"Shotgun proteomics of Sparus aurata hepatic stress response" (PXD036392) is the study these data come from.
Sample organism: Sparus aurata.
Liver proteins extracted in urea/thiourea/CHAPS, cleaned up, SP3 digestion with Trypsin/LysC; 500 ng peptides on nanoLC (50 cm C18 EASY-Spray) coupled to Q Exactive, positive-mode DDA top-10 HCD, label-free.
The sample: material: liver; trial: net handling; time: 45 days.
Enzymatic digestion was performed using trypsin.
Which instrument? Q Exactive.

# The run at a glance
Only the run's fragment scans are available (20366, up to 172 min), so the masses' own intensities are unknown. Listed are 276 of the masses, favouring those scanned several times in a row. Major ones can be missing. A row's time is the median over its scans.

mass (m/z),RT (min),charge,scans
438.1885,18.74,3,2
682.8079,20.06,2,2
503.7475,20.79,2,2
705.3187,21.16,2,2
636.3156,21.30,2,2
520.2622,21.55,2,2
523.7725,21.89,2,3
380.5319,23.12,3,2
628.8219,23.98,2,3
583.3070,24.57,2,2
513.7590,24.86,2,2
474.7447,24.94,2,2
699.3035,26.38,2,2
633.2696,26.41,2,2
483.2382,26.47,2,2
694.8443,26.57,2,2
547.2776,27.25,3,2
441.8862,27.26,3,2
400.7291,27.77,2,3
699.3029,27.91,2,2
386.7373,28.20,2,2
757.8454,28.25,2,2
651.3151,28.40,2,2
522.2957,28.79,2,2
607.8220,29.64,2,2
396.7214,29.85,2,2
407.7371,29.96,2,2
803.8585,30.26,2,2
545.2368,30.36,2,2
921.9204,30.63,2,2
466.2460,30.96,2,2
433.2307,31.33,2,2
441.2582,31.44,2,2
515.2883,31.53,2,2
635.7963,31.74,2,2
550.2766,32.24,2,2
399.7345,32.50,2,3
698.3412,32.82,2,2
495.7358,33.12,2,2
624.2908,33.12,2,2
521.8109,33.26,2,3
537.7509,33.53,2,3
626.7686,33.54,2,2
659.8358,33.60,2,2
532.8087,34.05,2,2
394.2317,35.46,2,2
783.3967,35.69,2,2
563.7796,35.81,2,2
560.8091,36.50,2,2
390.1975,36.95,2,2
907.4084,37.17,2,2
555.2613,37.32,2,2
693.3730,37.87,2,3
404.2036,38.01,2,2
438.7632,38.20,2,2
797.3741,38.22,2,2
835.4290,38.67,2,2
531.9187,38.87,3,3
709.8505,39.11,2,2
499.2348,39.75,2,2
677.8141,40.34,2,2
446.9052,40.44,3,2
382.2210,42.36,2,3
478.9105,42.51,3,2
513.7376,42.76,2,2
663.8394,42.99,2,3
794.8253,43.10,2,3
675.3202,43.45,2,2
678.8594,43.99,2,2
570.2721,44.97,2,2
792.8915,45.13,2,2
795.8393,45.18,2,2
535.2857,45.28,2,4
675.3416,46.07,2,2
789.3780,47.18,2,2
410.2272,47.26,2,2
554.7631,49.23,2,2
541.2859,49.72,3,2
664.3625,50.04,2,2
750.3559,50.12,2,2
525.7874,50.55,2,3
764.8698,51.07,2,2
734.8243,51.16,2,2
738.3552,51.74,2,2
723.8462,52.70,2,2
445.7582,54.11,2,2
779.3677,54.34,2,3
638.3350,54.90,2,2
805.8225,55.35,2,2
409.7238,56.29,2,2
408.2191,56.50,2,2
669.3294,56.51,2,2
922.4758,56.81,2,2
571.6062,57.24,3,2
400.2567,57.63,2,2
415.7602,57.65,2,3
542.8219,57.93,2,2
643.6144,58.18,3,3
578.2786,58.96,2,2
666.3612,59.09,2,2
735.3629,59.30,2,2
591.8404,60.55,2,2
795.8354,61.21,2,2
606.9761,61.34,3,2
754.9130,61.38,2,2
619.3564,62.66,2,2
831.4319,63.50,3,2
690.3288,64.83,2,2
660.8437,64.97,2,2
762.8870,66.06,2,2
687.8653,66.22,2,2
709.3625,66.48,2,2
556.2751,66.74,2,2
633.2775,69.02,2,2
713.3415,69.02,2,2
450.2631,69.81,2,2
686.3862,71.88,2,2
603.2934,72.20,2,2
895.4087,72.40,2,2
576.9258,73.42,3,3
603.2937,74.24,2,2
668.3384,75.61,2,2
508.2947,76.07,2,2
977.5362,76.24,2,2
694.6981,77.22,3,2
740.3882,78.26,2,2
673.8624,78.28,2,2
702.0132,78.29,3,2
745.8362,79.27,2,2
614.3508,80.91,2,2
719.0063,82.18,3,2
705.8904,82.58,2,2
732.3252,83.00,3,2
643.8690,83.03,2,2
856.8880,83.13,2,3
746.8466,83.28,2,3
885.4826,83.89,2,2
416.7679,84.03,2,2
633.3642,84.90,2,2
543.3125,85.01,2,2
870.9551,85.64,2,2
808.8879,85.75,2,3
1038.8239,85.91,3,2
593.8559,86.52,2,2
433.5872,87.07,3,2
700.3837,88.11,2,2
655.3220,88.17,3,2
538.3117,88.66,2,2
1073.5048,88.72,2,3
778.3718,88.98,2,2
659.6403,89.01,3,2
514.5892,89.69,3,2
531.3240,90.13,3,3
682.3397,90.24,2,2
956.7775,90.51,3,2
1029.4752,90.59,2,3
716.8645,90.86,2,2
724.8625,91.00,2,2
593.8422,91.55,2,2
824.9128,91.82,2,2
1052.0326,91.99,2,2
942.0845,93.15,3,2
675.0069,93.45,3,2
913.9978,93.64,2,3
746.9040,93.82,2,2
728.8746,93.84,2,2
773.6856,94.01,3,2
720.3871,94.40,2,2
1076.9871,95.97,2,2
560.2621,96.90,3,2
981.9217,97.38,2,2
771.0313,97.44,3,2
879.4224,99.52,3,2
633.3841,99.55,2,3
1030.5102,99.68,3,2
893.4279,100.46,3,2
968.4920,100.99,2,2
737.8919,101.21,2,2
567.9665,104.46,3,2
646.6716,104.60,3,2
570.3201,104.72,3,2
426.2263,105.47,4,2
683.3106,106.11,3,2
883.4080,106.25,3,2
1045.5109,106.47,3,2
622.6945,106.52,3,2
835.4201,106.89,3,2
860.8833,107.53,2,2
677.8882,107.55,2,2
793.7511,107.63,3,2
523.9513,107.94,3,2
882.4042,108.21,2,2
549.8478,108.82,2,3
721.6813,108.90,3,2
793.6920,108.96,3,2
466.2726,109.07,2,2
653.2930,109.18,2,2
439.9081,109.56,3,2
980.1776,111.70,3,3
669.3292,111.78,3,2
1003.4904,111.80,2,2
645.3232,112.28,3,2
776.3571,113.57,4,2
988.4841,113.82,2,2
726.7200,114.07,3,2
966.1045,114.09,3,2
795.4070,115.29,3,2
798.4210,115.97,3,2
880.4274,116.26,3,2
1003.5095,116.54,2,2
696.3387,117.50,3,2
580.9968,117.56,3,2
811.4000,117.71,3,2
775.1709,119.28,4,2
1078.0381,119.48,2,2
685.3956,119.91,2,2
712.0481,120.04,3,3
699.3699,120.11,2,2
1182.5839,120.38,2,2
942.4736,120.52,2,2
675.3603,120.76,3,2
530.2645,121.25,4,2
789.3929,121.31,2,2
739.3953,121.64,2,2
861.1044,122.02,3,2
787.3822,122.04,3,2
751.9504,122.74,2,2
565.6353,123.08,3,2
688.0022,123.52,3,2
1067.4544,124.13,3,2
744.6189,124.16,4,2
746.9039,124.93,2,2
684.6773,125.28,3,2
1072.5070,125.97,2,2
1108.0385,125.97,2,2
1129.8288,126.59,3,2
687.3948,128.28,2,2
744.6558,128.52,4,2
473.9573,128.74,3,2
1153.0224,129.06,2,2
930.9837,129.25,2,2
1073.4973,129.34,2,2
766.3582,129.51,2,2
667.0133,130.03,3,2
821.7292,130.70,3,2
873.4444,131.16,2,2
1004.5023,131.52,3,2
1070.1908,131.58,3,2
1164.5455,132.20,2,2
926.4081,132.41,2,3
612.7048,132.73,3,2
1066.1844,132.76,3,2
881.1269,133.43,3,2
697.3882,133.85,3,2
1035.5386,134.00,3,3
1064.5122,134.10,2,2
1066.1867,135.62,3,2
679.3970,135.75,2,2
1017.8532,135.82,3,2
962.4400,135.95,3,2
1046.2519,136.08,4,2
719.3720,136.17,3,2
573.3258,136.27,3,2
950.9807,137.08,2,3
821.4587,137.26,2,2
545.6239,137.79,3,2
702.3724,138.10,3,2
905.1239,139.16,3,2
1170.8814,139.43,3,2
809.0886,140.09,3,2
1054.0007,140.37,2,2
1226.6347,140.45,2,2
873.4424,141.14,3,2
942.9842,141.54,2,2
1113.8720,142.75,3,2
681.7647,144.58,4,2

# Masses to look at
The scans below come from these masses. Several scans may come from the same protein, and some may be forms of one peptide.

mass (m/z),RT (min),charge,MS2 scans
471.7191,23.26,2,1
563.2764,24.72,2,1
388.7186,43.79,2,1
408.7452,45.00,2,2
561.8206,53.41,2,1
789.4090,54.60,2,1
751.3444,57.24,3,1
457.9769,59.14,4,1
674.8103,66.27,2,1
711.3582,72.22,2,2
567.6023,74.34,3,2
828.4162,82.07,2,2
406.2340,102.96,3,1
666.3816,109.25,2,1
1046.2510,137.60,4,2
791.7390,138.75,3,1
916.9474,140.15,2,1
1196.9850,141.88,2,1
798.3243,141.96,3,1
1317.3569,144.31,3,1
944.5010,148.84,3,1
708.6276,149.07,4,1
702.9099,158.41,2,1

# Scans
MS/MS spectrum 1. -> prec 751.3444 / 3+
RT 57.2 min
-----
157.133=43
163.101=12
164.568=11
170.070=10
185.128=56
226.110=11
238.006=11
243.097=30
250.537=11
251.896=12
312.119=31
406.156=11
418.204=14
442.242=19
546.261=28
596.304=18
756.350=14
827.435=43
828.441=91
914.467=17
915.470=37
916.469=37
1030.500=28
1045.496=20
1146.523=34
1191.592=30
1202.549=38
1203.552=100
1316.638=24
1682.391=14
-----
Candidate peptides:
- [Acetyl]-AESASEDDTLPEEEREFKK | 60%
Assigned peaks:
312.12 → b3-H2O
243.10 → b2
1191.59 → y9
596.30 → y9^2

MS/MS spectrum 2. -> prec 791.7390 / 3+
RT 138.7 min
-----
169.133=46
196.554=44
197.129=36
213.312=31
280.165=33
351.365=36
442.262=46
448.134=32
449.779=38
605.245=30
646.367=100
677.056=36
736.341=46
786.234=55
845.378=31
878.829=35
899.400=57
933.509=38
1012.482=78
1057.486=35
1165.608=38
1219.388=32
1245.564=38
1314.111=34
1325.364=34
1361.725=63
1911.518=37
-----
Candidate peptides:
- HN[Deamidated]GAQNLYIPVTMSSIPVFQR | 75%
- HNGAQN[Deamidated]LYIPVTMSSIPVFQR | 10%
Assigned peaks for the leading candidate:
646.37 → y5
1012.48 → b9
1361.73 → y12
899.40 → b8
736.34 → b7
1165.61 → y10
933.51 → y8
605.25 → b6-H2O

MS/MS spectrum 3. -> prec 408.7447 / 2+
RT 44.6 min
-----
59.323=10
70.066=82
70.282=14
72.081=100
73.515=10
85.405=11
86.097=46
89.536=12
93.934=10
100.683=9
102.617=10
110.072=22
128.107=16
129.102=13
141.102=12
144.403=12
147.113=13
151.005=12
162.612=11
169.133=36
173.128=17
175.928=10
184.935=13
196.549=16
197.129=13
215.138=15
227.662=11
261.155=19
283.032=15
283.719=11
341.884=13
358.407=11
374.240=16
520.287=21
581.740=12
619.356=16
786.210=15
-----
Candidate peptides:
- ITEVLNK | 20%
- LTEVINK | 20%
Assigned peaks for the leading candidate:
72.08 → imm(V)
86.10 → imm(L/I)
261.16 → y2
374.24 → y3
215.14 → b2
147.11 → y1
197.13 → b2-H2O
129.10 → y1-H2O

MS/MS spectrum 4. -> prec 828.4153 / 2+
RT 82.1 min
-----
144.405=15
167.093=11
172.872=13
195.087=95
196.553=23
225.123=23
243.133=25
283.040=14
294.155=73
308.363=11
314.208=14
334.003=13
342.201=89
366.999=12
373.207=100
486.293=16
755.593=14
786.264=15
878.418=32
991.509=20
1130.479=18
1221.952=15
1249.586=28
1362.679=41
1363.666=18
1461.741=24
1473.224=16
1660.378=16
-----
Candidate peptides:
- GHVIEEISVMGTPMR | 90%
Assigned peaks:
195.09 → b2
342.20 → internal-VIE
294.16 → b3
1362.68 → y12
878.42 → y8
1249.59 → y11
243.13 → internal-IE
1461.74 → y13
225.12 → internal-IE-H2O
991.51 → y9
167.09 → a2

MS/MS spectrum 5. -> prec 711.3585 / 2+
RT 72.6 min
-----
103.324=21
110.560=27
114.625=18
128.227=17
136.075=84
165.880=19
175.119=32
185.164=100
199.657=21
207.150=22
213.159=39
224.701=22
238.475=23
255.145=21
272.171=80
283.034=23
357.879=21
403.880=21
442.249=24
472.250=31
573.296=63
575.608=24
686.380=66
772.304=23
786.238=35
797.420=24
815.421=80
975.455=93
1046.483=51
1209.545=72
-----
Candidate peptides:
- VLYAC[Carbamidomethyl]ELTAEPR | 99%
Assigned peaks:
185.16 → a2
975.46 → y8
136.08 → imm(Y)
272.17 → y2
815.42 → y7
1209.55 → y10
686.38 → y6
573.30 → y5
1046.48 → y9
213.16 → b2
175.12 → y1
472.25 → y4
797.42 → y7-H2O
255.15 → y2-NH3

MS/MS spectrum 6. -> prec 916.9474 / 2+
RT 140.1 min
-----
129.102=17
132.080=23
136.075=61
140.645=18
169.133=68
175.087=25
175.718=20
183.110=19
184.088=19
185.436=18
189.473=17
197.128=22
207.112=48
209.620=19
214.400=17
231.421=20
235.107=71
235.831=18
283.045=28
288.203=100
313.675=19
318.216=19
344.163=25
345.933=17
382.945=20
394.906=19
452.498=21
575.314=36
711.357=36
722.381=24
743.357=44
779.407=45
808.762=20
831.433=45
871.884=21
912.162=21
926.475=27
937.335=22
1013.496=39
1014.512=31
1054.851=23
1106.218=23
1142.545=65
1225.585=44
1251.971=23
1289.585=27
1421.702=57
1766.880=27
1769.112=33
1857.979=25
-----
Candidate peptides:
- AYLPVM[Oxidation]ESFGFTADLR | 99%
Assigned peaks:
288.20 → y2
235.11 → b2
1142.55 → y10
136.08 → imm(Y)
1421.70 → y13-CH4SO
207.11 → a2
779.41 → y7
1225.59 → y11-CH4SO
743.36 → y13^2
1013.50 → y9
575.31 → y5
711.36 → y13-CH4SO^2
1289.59 → y11
926.48 → y8
344.16 → internal-PVM[Oxidation]
722.38 → y6

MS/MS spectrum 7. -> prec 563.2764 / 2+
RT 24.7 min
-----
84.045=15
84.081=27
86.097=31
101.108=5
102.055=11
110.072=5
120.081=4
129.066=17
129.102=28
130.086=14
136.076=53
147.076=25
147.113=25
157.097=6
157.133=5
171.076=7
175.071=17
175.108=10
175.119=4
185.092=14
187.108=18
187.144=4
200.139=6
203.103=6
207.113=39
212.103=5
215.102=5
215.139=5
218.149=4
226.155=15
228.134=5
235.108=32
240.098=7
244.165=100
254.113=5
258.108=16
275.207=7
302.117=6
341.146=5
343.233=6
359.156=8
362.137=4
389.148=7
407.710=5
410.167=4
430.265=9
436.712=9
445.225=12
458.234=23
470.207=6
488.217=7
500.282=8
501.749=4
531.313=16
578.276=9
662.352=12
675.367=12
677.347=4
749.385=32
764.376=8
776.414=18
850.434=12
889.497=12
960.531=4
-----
Candidate peptides:
- SSTTSMTSVPK | 90%
Assigned peaks:
244.17 → y2
749.39 → y7
129.10 → y1-H2O
84.08 → imm(K-NH3)
147.11 → y1
147.08 → a2
175.07 → b2
258.11 → b3-H2O
531.31 → y5
226.16 → y2-H2O
130.09 → y1-NH3
662.35 → y6
850.43 → y8
430.27 → y4
359.16 → b4-H2O
343.23 → y3
101.11 → imm(K)
Likely co-fragmented peptide: YALTGDEVKK, charge 2, m/z 562.30; its peaks: b2 235.11, y2 275.21, y6 675.37, y7 776.41, y8 889.50, y9 960.53

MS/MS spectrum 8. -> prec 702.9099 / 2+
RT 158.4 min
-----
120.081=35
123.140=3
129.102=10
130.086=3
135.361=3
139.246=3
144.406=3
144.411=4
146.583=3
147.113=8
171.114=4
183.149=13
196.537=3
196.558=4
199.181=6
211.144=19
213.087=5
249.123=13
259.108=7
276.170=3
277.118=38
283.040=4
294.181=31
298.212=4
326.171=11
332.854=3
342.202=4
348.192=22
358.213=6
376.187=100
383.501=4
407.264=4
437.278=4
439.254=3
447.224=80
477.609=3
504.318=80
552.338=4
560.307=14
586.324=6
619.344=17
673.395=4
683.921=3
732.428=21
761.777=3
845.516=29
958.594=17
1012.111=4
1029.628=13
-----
Candidate peptides:
- [Formyl]-TFVALILDPIFK | 90%
Assigned peaks:
376.19 → b3
447.22 → b4
504.32 → y4
277.12 → b2
120.08 → imm(F)
294.18 → y2
845.52 → y7
348.19 → a3
732.43 → y6
211.14 → internal-PI
619.34 → y5
958.59 → y8
560.31 → b5
1029.63 → y9
249.12 → a2
183.15 → internal-PI-CO
326.17 → internal-LDP
129.10 → y1-H2O
147.11 → y1
259.11 → b2-H2O
358.21 → internal-PIF
213.09 → internal-DP
673.40 → b6
407.26 → y3
171.11 → internal-VA
298.21 → internal-ALI
342.20 → internal-ILD
439.25 → internal-ILDP
276.17 → y2-H2O
130.09 → y1-NH3

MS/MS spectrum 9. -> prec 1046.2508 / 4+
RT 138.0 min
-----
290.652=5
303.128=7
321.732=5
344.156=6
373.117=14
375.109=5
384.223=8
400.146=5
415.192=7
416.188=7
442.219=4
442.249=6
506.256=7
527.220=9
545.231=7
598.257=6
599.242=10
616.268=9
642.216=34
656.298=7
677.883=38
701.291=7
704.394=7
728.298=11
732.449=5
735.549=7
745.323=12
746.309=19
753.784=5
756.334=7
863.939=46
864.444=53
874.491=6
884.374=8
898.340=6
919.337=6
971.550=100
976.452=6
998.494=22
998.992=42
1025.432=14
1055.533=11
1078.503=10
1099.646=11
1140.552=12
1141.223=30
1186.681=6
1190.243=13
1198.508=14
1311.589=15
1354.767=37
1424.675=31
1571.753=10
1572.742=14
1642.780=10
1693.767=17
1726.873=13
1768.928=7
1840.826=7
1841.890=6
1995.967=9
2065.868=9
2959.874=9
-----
Candidate peptides:
- SNTGGQAFPQC[Carbamidomethyl]VFDHWQILPGDPC[Carbamidomethyl]DPASKPGIVVTETR | 90%
Assigned peaks:
971.55 → y9
864.44 → y16^2 M+1
863.94 → y16^2
998.99 → y19^2 M+1
677.88 → y13^2
1354.77 → y13
642.22 → internal-PGDPC[Carbamidomethyl]D
998.49 → y19^2
746.31 → b8-NH3
373.12 → internal-DPC[Carbamidomethyl]
1726.87 → y16
1140.55 → y30^3
745.32 → b8-H2O
1099.65 → y10
599.24 → b7-NH3
616.27 → b7
527.22 → b6-H2O
1995.97 → y19
384.22 → internal-PASK
704.39 → y6
506.26 → y4
545.23 → b6
303.13 → b3
1186.68 → y11
344.16 → internal-TGGQ
1841.89 → y17
874.49 → y8
598.26 → b7-H2O
400.15 → b5-NH3

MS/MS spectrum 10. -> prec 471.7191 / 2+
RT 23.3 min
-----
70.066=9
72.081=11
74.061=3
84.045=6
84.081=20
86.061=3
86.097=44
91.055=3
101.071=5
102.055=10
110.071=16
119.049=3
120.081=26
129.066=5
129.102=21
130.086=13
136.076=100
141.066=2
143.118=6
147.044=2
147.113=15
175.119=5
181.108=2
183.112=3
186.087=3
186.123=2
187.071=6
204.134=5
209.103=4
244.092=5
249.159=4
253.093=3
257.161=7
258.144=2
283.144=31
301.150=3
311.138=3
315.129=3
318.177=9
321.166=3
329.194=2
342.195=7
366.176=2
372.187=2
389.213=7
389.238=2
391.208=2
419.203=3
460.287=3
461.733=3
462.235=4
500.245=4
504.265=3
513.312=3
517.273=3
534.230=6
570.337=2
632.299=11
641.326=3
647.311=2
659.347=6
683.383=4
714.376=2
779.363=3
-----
Candidate peptides:
- YFDQANGK | 99%
Assigned peaks:
136.08 → imm(Y)
283.14 → a2
120.08 → imm(F)
129.10 → y1-H2O
84.08 → imm(K-NH3)
147.11 → y1
130.09 → y1-NH3
632.30 → y6
318.18 → y3
389.21 → y4
84.05 → imm(Q-NH3)
204.13 → y2
101.07 → imm(Q)
244.09 → internal-DQ
500.25 → y5-NH3
779.36 → y7
311.14 → b2
315.13 → internal-DQA
517.27 → y5
186.09 → internal-AN
301.15 → y3-NH3
186.12 → y2-H2O
372.19 → y4-NH3

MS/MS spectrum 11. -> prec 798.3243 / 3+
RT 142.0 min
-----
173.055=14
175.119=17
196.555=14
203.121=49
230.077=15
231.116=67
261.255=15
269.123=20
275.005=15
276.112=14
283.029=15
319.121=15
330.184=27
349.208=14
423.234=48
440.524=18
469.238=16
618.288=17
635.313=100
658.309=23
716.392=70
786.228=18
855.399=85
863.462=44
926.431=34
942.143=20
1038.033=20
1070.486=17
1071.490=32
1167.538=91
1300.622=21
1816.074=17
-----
Candidate peptides:
- DGGDYEGWC[Carbamidomethyl]WPGSAGYPDFTR | 90%
Assigned peaks:
635.31 → y5
1167.54 → y11
855.40 → y7
423.23 → y3
926.43 → y8
618.29 → y5-NH3
1070.49 → y10
175.12 → y1
230.08 → b3
173.06 → b2
Likely co-fragmented peptide: VMVIPSLSEAEAANLFPNGVTTK, charge 3, m/z 796.75; its peaks: b2 231.12, b3 330.18, y3 349.21, y7 716.39, y8 863.46

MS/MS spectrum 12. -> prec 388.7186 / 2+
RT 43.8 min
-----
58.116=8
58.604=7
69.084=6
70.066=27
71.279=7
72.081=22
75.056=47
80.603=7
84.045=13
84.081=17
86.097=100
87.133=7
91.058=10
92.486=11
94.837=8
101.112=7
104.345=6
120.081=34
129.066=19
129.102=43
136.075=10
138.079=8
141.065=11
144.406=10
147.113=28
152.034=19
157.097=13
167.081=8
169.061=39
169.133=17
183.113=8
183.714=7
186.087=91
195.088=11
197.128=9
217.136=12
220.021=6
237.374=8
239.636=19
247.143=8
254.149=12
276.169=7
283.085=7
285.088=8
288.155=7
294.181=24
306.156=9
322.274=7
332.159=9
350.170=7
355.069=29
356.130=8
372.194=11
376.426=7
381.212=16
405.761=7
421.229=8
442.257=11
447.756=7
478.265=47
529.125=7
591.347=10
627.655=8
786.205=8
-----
Candidate peptides:
- GQLPSFK | 85%
Assigned peaks:
86.10 → imm(L/I)
186.09 → b2
478.27 → y4
129.10 → y1-H2O
169.06 → b2-NH3
120.08 → imm(F)
147.11 → y1
70.07 → imm(P)
294.18 → y2
239.64 → y4^2
84.08 → imm(K-NH3)
381.21 → y3
84.05 → imm(Q-NH3)
591.35 → y5
332.16 → internal-PSF
276.17 → y2-H2O

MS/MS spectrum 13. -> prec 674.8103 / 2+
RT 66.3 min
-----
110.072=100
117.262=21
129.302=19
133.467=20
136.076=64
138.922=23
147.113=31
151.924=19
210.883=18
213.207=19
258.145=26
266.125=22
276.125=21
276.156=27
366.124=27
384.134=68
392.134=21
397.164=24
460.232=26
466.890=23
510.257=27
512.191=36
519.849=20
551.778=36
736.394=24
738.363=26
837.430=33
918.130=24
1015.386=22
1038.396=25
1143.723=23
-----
Candidate peptides:
- DMHQVLDAYEK | 90%
Assigned peaks:
110.07 → imm(H)
384.13 → b3
136.08 → imm(Y)
551.78 → y9^2
512.19 → b4
837.43 → y7
147.11 → y1
276.16 → y2
366.12 → b3-H2O
510.26 → y4
738.36 → y6
258.15 → y2-H2O
397.16 → internal-MHQ
266.13 → internal-HQ

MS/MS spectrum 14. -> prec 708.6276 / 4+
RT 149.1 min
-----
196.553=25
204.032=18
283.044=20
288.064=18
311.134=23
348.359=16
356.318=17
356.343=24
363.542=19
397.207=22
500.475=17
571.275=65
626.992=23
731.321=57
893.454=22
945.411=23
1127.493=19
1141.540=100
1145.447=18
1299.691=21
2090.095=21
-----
Candidate peptides:
- LWTGGPLADILQQALLPVVDHATC[Carbamidomethyl]SR | 60%
Assigned peaks:
1141.54 → y10
571.28 → y10^2
731.32 → y6
945.41 → y8
893.45 → b9-H2O
397.21 → internal-PLAD
2090.10 → y19-NH3

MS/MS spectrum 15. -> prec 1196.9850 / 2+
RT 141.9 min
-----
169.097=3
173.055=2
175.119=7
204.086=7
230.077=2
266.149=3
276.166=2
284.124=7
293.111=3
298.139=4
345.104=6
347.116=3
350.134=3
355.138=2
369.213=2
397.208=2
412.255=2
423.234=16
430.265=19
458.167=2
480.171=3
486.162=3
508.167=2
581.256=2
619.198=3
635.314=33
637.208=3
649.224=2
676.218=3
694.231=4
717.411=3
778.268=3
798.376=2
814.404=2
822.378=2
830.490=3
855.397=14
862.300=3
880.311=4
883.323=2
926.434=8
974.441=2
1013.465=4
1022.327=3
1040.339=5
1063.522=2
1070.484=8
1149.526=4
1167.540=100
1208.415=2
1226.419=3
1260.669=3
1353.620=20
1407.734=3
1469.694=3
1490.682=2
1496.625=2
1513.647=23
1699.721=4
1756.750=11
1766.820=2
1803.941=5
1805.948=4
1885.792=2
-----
Same neutral mass as scan 11, at another charge and at about the same time. Recurring here: that scan's b3, y1, y3, y5, y7, y8, y10 and y11.
Candidate peptides:
- DGGDYEGWC[Carbamidomethyl]WPGSAGYPDFTR | 99%
Assigned peaks:
1167.54 → y11
635.31 → y5
1513.65 → y13
1353.62 → y12
423.23 → y3
855.40 → y7
1756.75 → y15
926.43 → y8
1070.48 → y10
175.12 → y1
345.10 → b4
1040.34 → b9
1149.53 → y11-H2O
1699.72 → y14
694.23 → b7
1013.47 → y9
880.31 → b8
480.17 → a5
676.22 → b7-H2O
293.11 → internal-YE
862.30 → b8-H2O
637.21 → b6
1022.33 → b9-H2O
350.13 → internal-YEG
619.20 → b6-H2O
1226.42 → b10
347.12 → internal-WC[Carbamidomethyl]
798.38 → y6
1208.42 → b10-H2O
173.06 → b2
230.08 → b3
1496.63 → y13-NH3
276.17 → y2
508.17 → b5
1885.79 → y16

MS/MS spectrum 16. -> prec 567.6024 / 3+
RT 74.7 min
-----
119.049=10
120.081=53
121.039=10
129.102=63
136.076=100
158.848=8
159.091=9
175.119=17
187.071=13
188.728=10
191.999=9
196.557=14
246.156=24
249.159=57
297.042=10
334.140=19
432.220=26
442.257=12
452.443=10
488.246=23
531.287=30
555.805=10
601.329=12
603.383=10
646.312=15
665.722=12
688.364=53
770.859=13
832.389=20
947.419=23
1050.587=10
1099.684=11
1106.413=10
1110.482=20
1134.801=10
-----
Candidate peptides:
- YLADKYDWDVGEAR | 99%
Assigned peaks:
136.08 → imm(Y)
249.16 → a2
531.29 → y5
432.22 → y4
246.16 → y2
947.42 → y8
1110.48 → y9
832.39 → y7
175.12 → y1
646.31 → y6
187.07 → internal-AD
159.09 → imm(W)

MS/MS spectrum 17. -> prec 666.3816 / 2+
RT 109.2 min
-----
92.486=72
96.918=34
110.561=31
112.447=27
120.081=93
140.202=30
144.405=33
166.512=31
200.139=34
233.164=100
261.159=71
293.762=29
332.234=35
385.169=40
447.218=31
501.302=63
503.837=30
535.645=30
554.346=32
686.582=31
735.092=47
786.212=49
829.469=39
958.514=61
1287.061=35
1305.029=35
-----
Candidate peptides:
- LFLETNLPLSGK | 90%
Assigned peaks:
233.16 → a2
120.08 → imm(F)
261.16 → b2
501.30 → y5
958.51 → y9
829.47 → y8

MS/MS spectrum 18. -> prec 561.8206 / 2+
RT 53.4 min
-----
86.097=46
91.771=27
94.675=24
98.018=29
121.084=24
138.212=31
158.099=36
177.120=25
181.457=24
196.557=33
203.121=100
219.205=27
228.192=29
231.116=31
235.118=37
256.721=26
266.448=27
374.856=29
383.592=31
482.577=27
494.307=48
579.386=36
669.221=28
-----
Candidate peptides:
- MVAIVDPHIK | 60%
Assigned peaks:
203.12 → a2
494.31 → y4
86.10 → imm(L/I)
231.12 → b2

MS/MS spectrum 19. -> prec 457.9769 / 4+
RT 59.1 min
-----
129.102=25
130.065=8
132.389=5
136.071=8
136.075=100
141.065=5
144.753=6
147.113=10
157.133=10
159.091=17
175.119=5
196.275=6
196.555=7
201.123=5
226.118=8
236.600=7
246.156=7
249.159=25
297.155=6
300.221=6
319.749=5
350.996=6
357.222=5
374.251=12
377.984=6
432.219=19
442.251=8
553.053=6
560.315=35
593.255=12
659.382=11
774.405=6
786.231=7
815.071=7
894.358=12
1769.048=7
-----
Relative to scan 16, the neutral mass is about 128.09 Da heavier. Moved by the same mass: that scan's y2 to 374.25 (y3 here), y4 to 560.32 (y5 here), y5 to 659.38 (y6 here), y6 to 774.41 (y7 here).
Candidate peptides:
- YLADKYDWDVGEARK | 90%
Assigned peaks:
136.08 → imm(Y)
560.32 → y5
129.10 → y1-H2O
249.16 → a2
159.09 → imm(W)
374.25 → y3
659.38 → y6
147.11 → y1
774.41 → y7
357.22 → y3-NH3

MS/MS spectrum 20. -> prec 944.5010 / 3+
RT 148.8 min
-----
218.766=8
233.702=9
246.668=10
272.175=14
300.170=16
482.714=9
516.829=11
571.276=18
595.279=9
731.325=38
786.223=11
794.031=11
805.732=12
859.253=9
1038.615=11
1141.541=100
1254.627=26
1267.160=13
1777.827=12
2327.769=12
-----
Candidate peptides:
- LWTGGPLADILQQALLPVVDHATC[Carbamidomethyl]SR | 60%
Assigned peaks:
1141.54 → y10
731.33 → y6
1254.63 → y11
571.28 → y10^2
300.17 → b2
272.18 → a2

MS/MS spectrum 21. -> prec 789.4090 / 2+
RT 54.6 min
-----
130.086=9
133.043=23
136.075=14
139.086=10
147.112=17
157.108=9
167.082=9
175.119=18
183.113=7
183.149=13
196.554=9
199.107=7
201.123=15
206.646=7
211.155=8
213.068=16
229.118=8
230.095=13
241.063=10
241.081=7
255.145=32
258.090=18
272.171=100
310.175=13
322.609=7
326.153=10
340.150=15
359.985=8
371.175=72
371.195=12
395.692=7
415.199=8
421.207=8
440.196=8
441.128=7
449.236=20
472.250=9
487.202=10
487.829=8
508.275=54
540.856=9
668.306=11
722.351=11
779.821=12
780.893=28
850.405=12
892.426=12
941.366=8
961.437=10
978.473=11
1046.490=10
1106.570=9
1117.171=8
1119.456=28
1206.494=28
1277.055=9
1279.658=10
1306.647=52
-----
Compared with scan 5, the neutral mass is about 156.10 Da heavier. Shared peaks include scan 5's y1, y2, y4 and y9.
Candidate peptides:
- RVLYAC[Carbamidomethyl]ELTAEPR | 90%
Assigned peaks:
272.17 → y2
1306.65 → b11
255.15 → y2-NH3
780.89 → p-NH3^2
133.04 → imm(C(cam))
175.12 → y1
136.08 → imm(Y)
892.43 → b7
1046.49 → y9
1106.57 → b9
472.25 → y4
157.11 → y1-H2O
Likely co-fragmented peptide: C[Carbamidomethyl]PLSGAC[Carbamidomethyl]YC[Carbamidomethyl]PTYK, charge 2, m/z 788.83; its peaks: y1 147.11, b2 258.09, y2 310.18, b3 371.18, y4 508.28, y5 668.31, y9 1119.46, y10 1206.49

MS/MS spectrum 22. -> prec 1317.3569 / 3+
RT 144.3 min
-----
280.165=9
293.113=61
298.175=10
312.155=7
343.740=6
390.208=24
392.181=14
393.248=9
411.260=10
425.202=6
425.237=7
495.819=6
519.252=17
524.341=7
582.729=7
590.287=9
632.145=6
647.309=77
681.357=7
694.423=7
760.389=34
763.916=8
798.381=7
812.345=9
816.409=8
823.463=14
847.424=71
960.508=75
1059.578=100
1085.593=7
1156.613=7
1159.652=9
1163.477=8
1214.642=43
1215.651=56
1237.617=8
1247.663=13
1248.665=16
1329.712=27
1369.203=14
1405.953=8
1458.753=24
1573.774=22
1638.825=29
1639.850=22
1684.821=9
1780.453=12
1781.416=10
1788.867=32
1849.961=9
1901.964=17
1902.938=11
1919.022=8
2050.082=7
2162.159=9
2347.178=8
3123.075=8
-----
Candidate peptides:
- YEVPDVLIREPPTEPLSLLSQDENGVVLSLGAESQR | 99%
Assigned peaks:
1059.58 → y10
647.31 → y6
960.51 → y9
847.42 → y8
293.11 → b2
1215.65 → y12
1214.64 → b10
760.39 → y7
1788.87 → y17
1638.83 → b14
1329.71 → y13
390.21 → y3
1458.75 → y14
1573.77 → y15
1901.96 → y18
519.25 → y4
392.18 → b3
411.26 → internal-PLSL
298.18 → internal-PLS
1684.82 → y16-NH3
2162.16 → b19
280.17 → internal-PLS-H2O
590.29 → y5
816.41 → b7
694.42 → internal-PDVLIR
425.24 → internal-PDVL
1156.61 → y22^2
312.16 → internal-VPD
524.34 → internal-PLSLL
1085.59 → b9
425.20 → internal-EPPT

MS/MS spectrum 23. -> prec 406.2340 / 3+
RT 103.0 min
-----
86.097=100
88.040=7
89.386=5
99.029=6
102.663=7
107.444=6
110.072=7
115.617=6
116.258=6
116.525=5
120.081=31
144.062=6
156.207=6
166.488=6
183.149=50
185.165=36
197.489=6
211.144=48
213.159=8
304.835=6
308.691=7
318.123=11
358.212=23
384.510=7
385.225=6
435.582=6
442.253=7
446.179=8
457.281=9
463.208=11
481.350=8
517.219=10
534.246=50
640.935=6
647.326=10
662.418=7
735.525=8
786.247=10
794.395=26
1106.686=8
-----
Candidate peptides:
- VIPLFIAQC[Carbamidomethyl]R | 99%
Assigned peaks:
86.10 → imm(L/I)
183.15 → internal-IP-CO
534.25 → y4
211.14 → internal-IP
185.17 → a2
120.08 → imm(F)
794.40 → y6
358.21 → internal-PLF
463.21 → y3
318.12 → y2-NH3
647.33 → y5
517.22 → y4-NH3
213.16 → b2
446.18 → y3-NH3

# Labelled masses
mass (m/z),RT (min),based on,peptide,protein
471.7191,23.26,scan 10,YFDQANGK,EEF2
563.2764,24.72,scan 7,SSTTSMTSVPK,PSMD2
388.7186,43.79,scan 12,GQLPSFK,Glutathione S-transferase rho (A0A671U4W1)
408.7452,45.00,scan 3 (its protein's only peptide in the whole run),ITEVLNK (only a guess),"SYCP1, if the peptide is right (rests on one peptide)"
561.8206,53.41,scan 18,MVAIVDPHIK (uncertain),"GANAB, if the peptide is right"
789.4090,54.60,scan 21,RVLYAC[Carbamidomethyl]ELTAEPR,EEF2
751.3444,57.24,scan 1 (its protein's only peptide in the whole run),[Acetyl]-AESASEDDTLPEEEREFKK (uncertain),"Uncharacterized protein (A0A671Z417), if the peptide is right (rests on one peptide)"
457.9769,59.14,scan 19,YLADKYDWDVGEARK,EEF2
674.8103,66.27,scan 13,DMHQVLDAYEK,WARS1
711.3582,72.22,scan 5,VLYAC[Carbamidomethyl]ELTAEPR,EEF2
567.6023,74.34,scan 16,YLADKYDWDVGEAR,EEF2
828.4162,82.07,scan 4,GHVIEEISVMGTPMR,EEF2
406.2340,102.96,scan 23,VIPLFIAQC[Carbamidomethyl]R,Alcohol dehydrogenase 1 (A0A671WN04)
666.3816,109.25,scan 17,LFLETNLPLSGK,NOP56
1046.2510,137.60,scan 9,SNTGGQAFPQC[Carbamidomethyl]VFDHWQILPGDPC[Carbamidomethyl]DPASKPGIVVTETR,EEF2
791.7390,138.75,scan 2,HN[Deamidated]GAQNLYIPVTMSSIPVFQR (site uncertain),GANAB
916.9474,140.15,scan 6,AYLPVM[Oxidation]ESFGFTADLR,EEF2
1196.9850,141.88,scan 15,DGGDYEGWC[Carbamidomethyl]WPGSAGYPDFTR,GANAB
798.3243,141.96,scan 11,DGGDYEGWC[Carbamidomethyl]WPGSAGYPDFTR,GANAB
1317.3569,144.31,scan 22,YEVPDVLIREPPTEPLSLLSQDENGVVLSLGAESQR,GANAB
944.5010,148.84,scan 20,LWTGGPLADILQQALLPVVDHATC[Carbamidomethyl]SR (uncertain),"pancreatic elastase II (A0A671X997), if the peptide is right"
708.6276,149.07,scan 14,LWTGGPLADILQQALLPVVDHATC[Carbamidomethyl]SR (uncertain),"pancreatic elastase II (A0A671X997), if the peptide is right"
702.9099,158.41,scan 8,[Formyl]-TFVALILDPIFK,EEF2

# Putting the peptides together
- Scans 2, 11, 15 and 22: 3 peptides of Neutral alpha-glucosidase AB (GANAB, A0A671WPC5). These scans cover residues 106-141, 503-523 and 793-813 of its 951 residues. Scan 18 may belong here too.
- Scans 4, 5, 6, 8, 9, 10, 16, 19 and 21: 9 peptides of Elongation factor 2 (EEF2, A0A671UK57). These scans cover residues 267-274, 290-301, 636-650, 729-741, 770-784 and 788-841 of its 860 residues.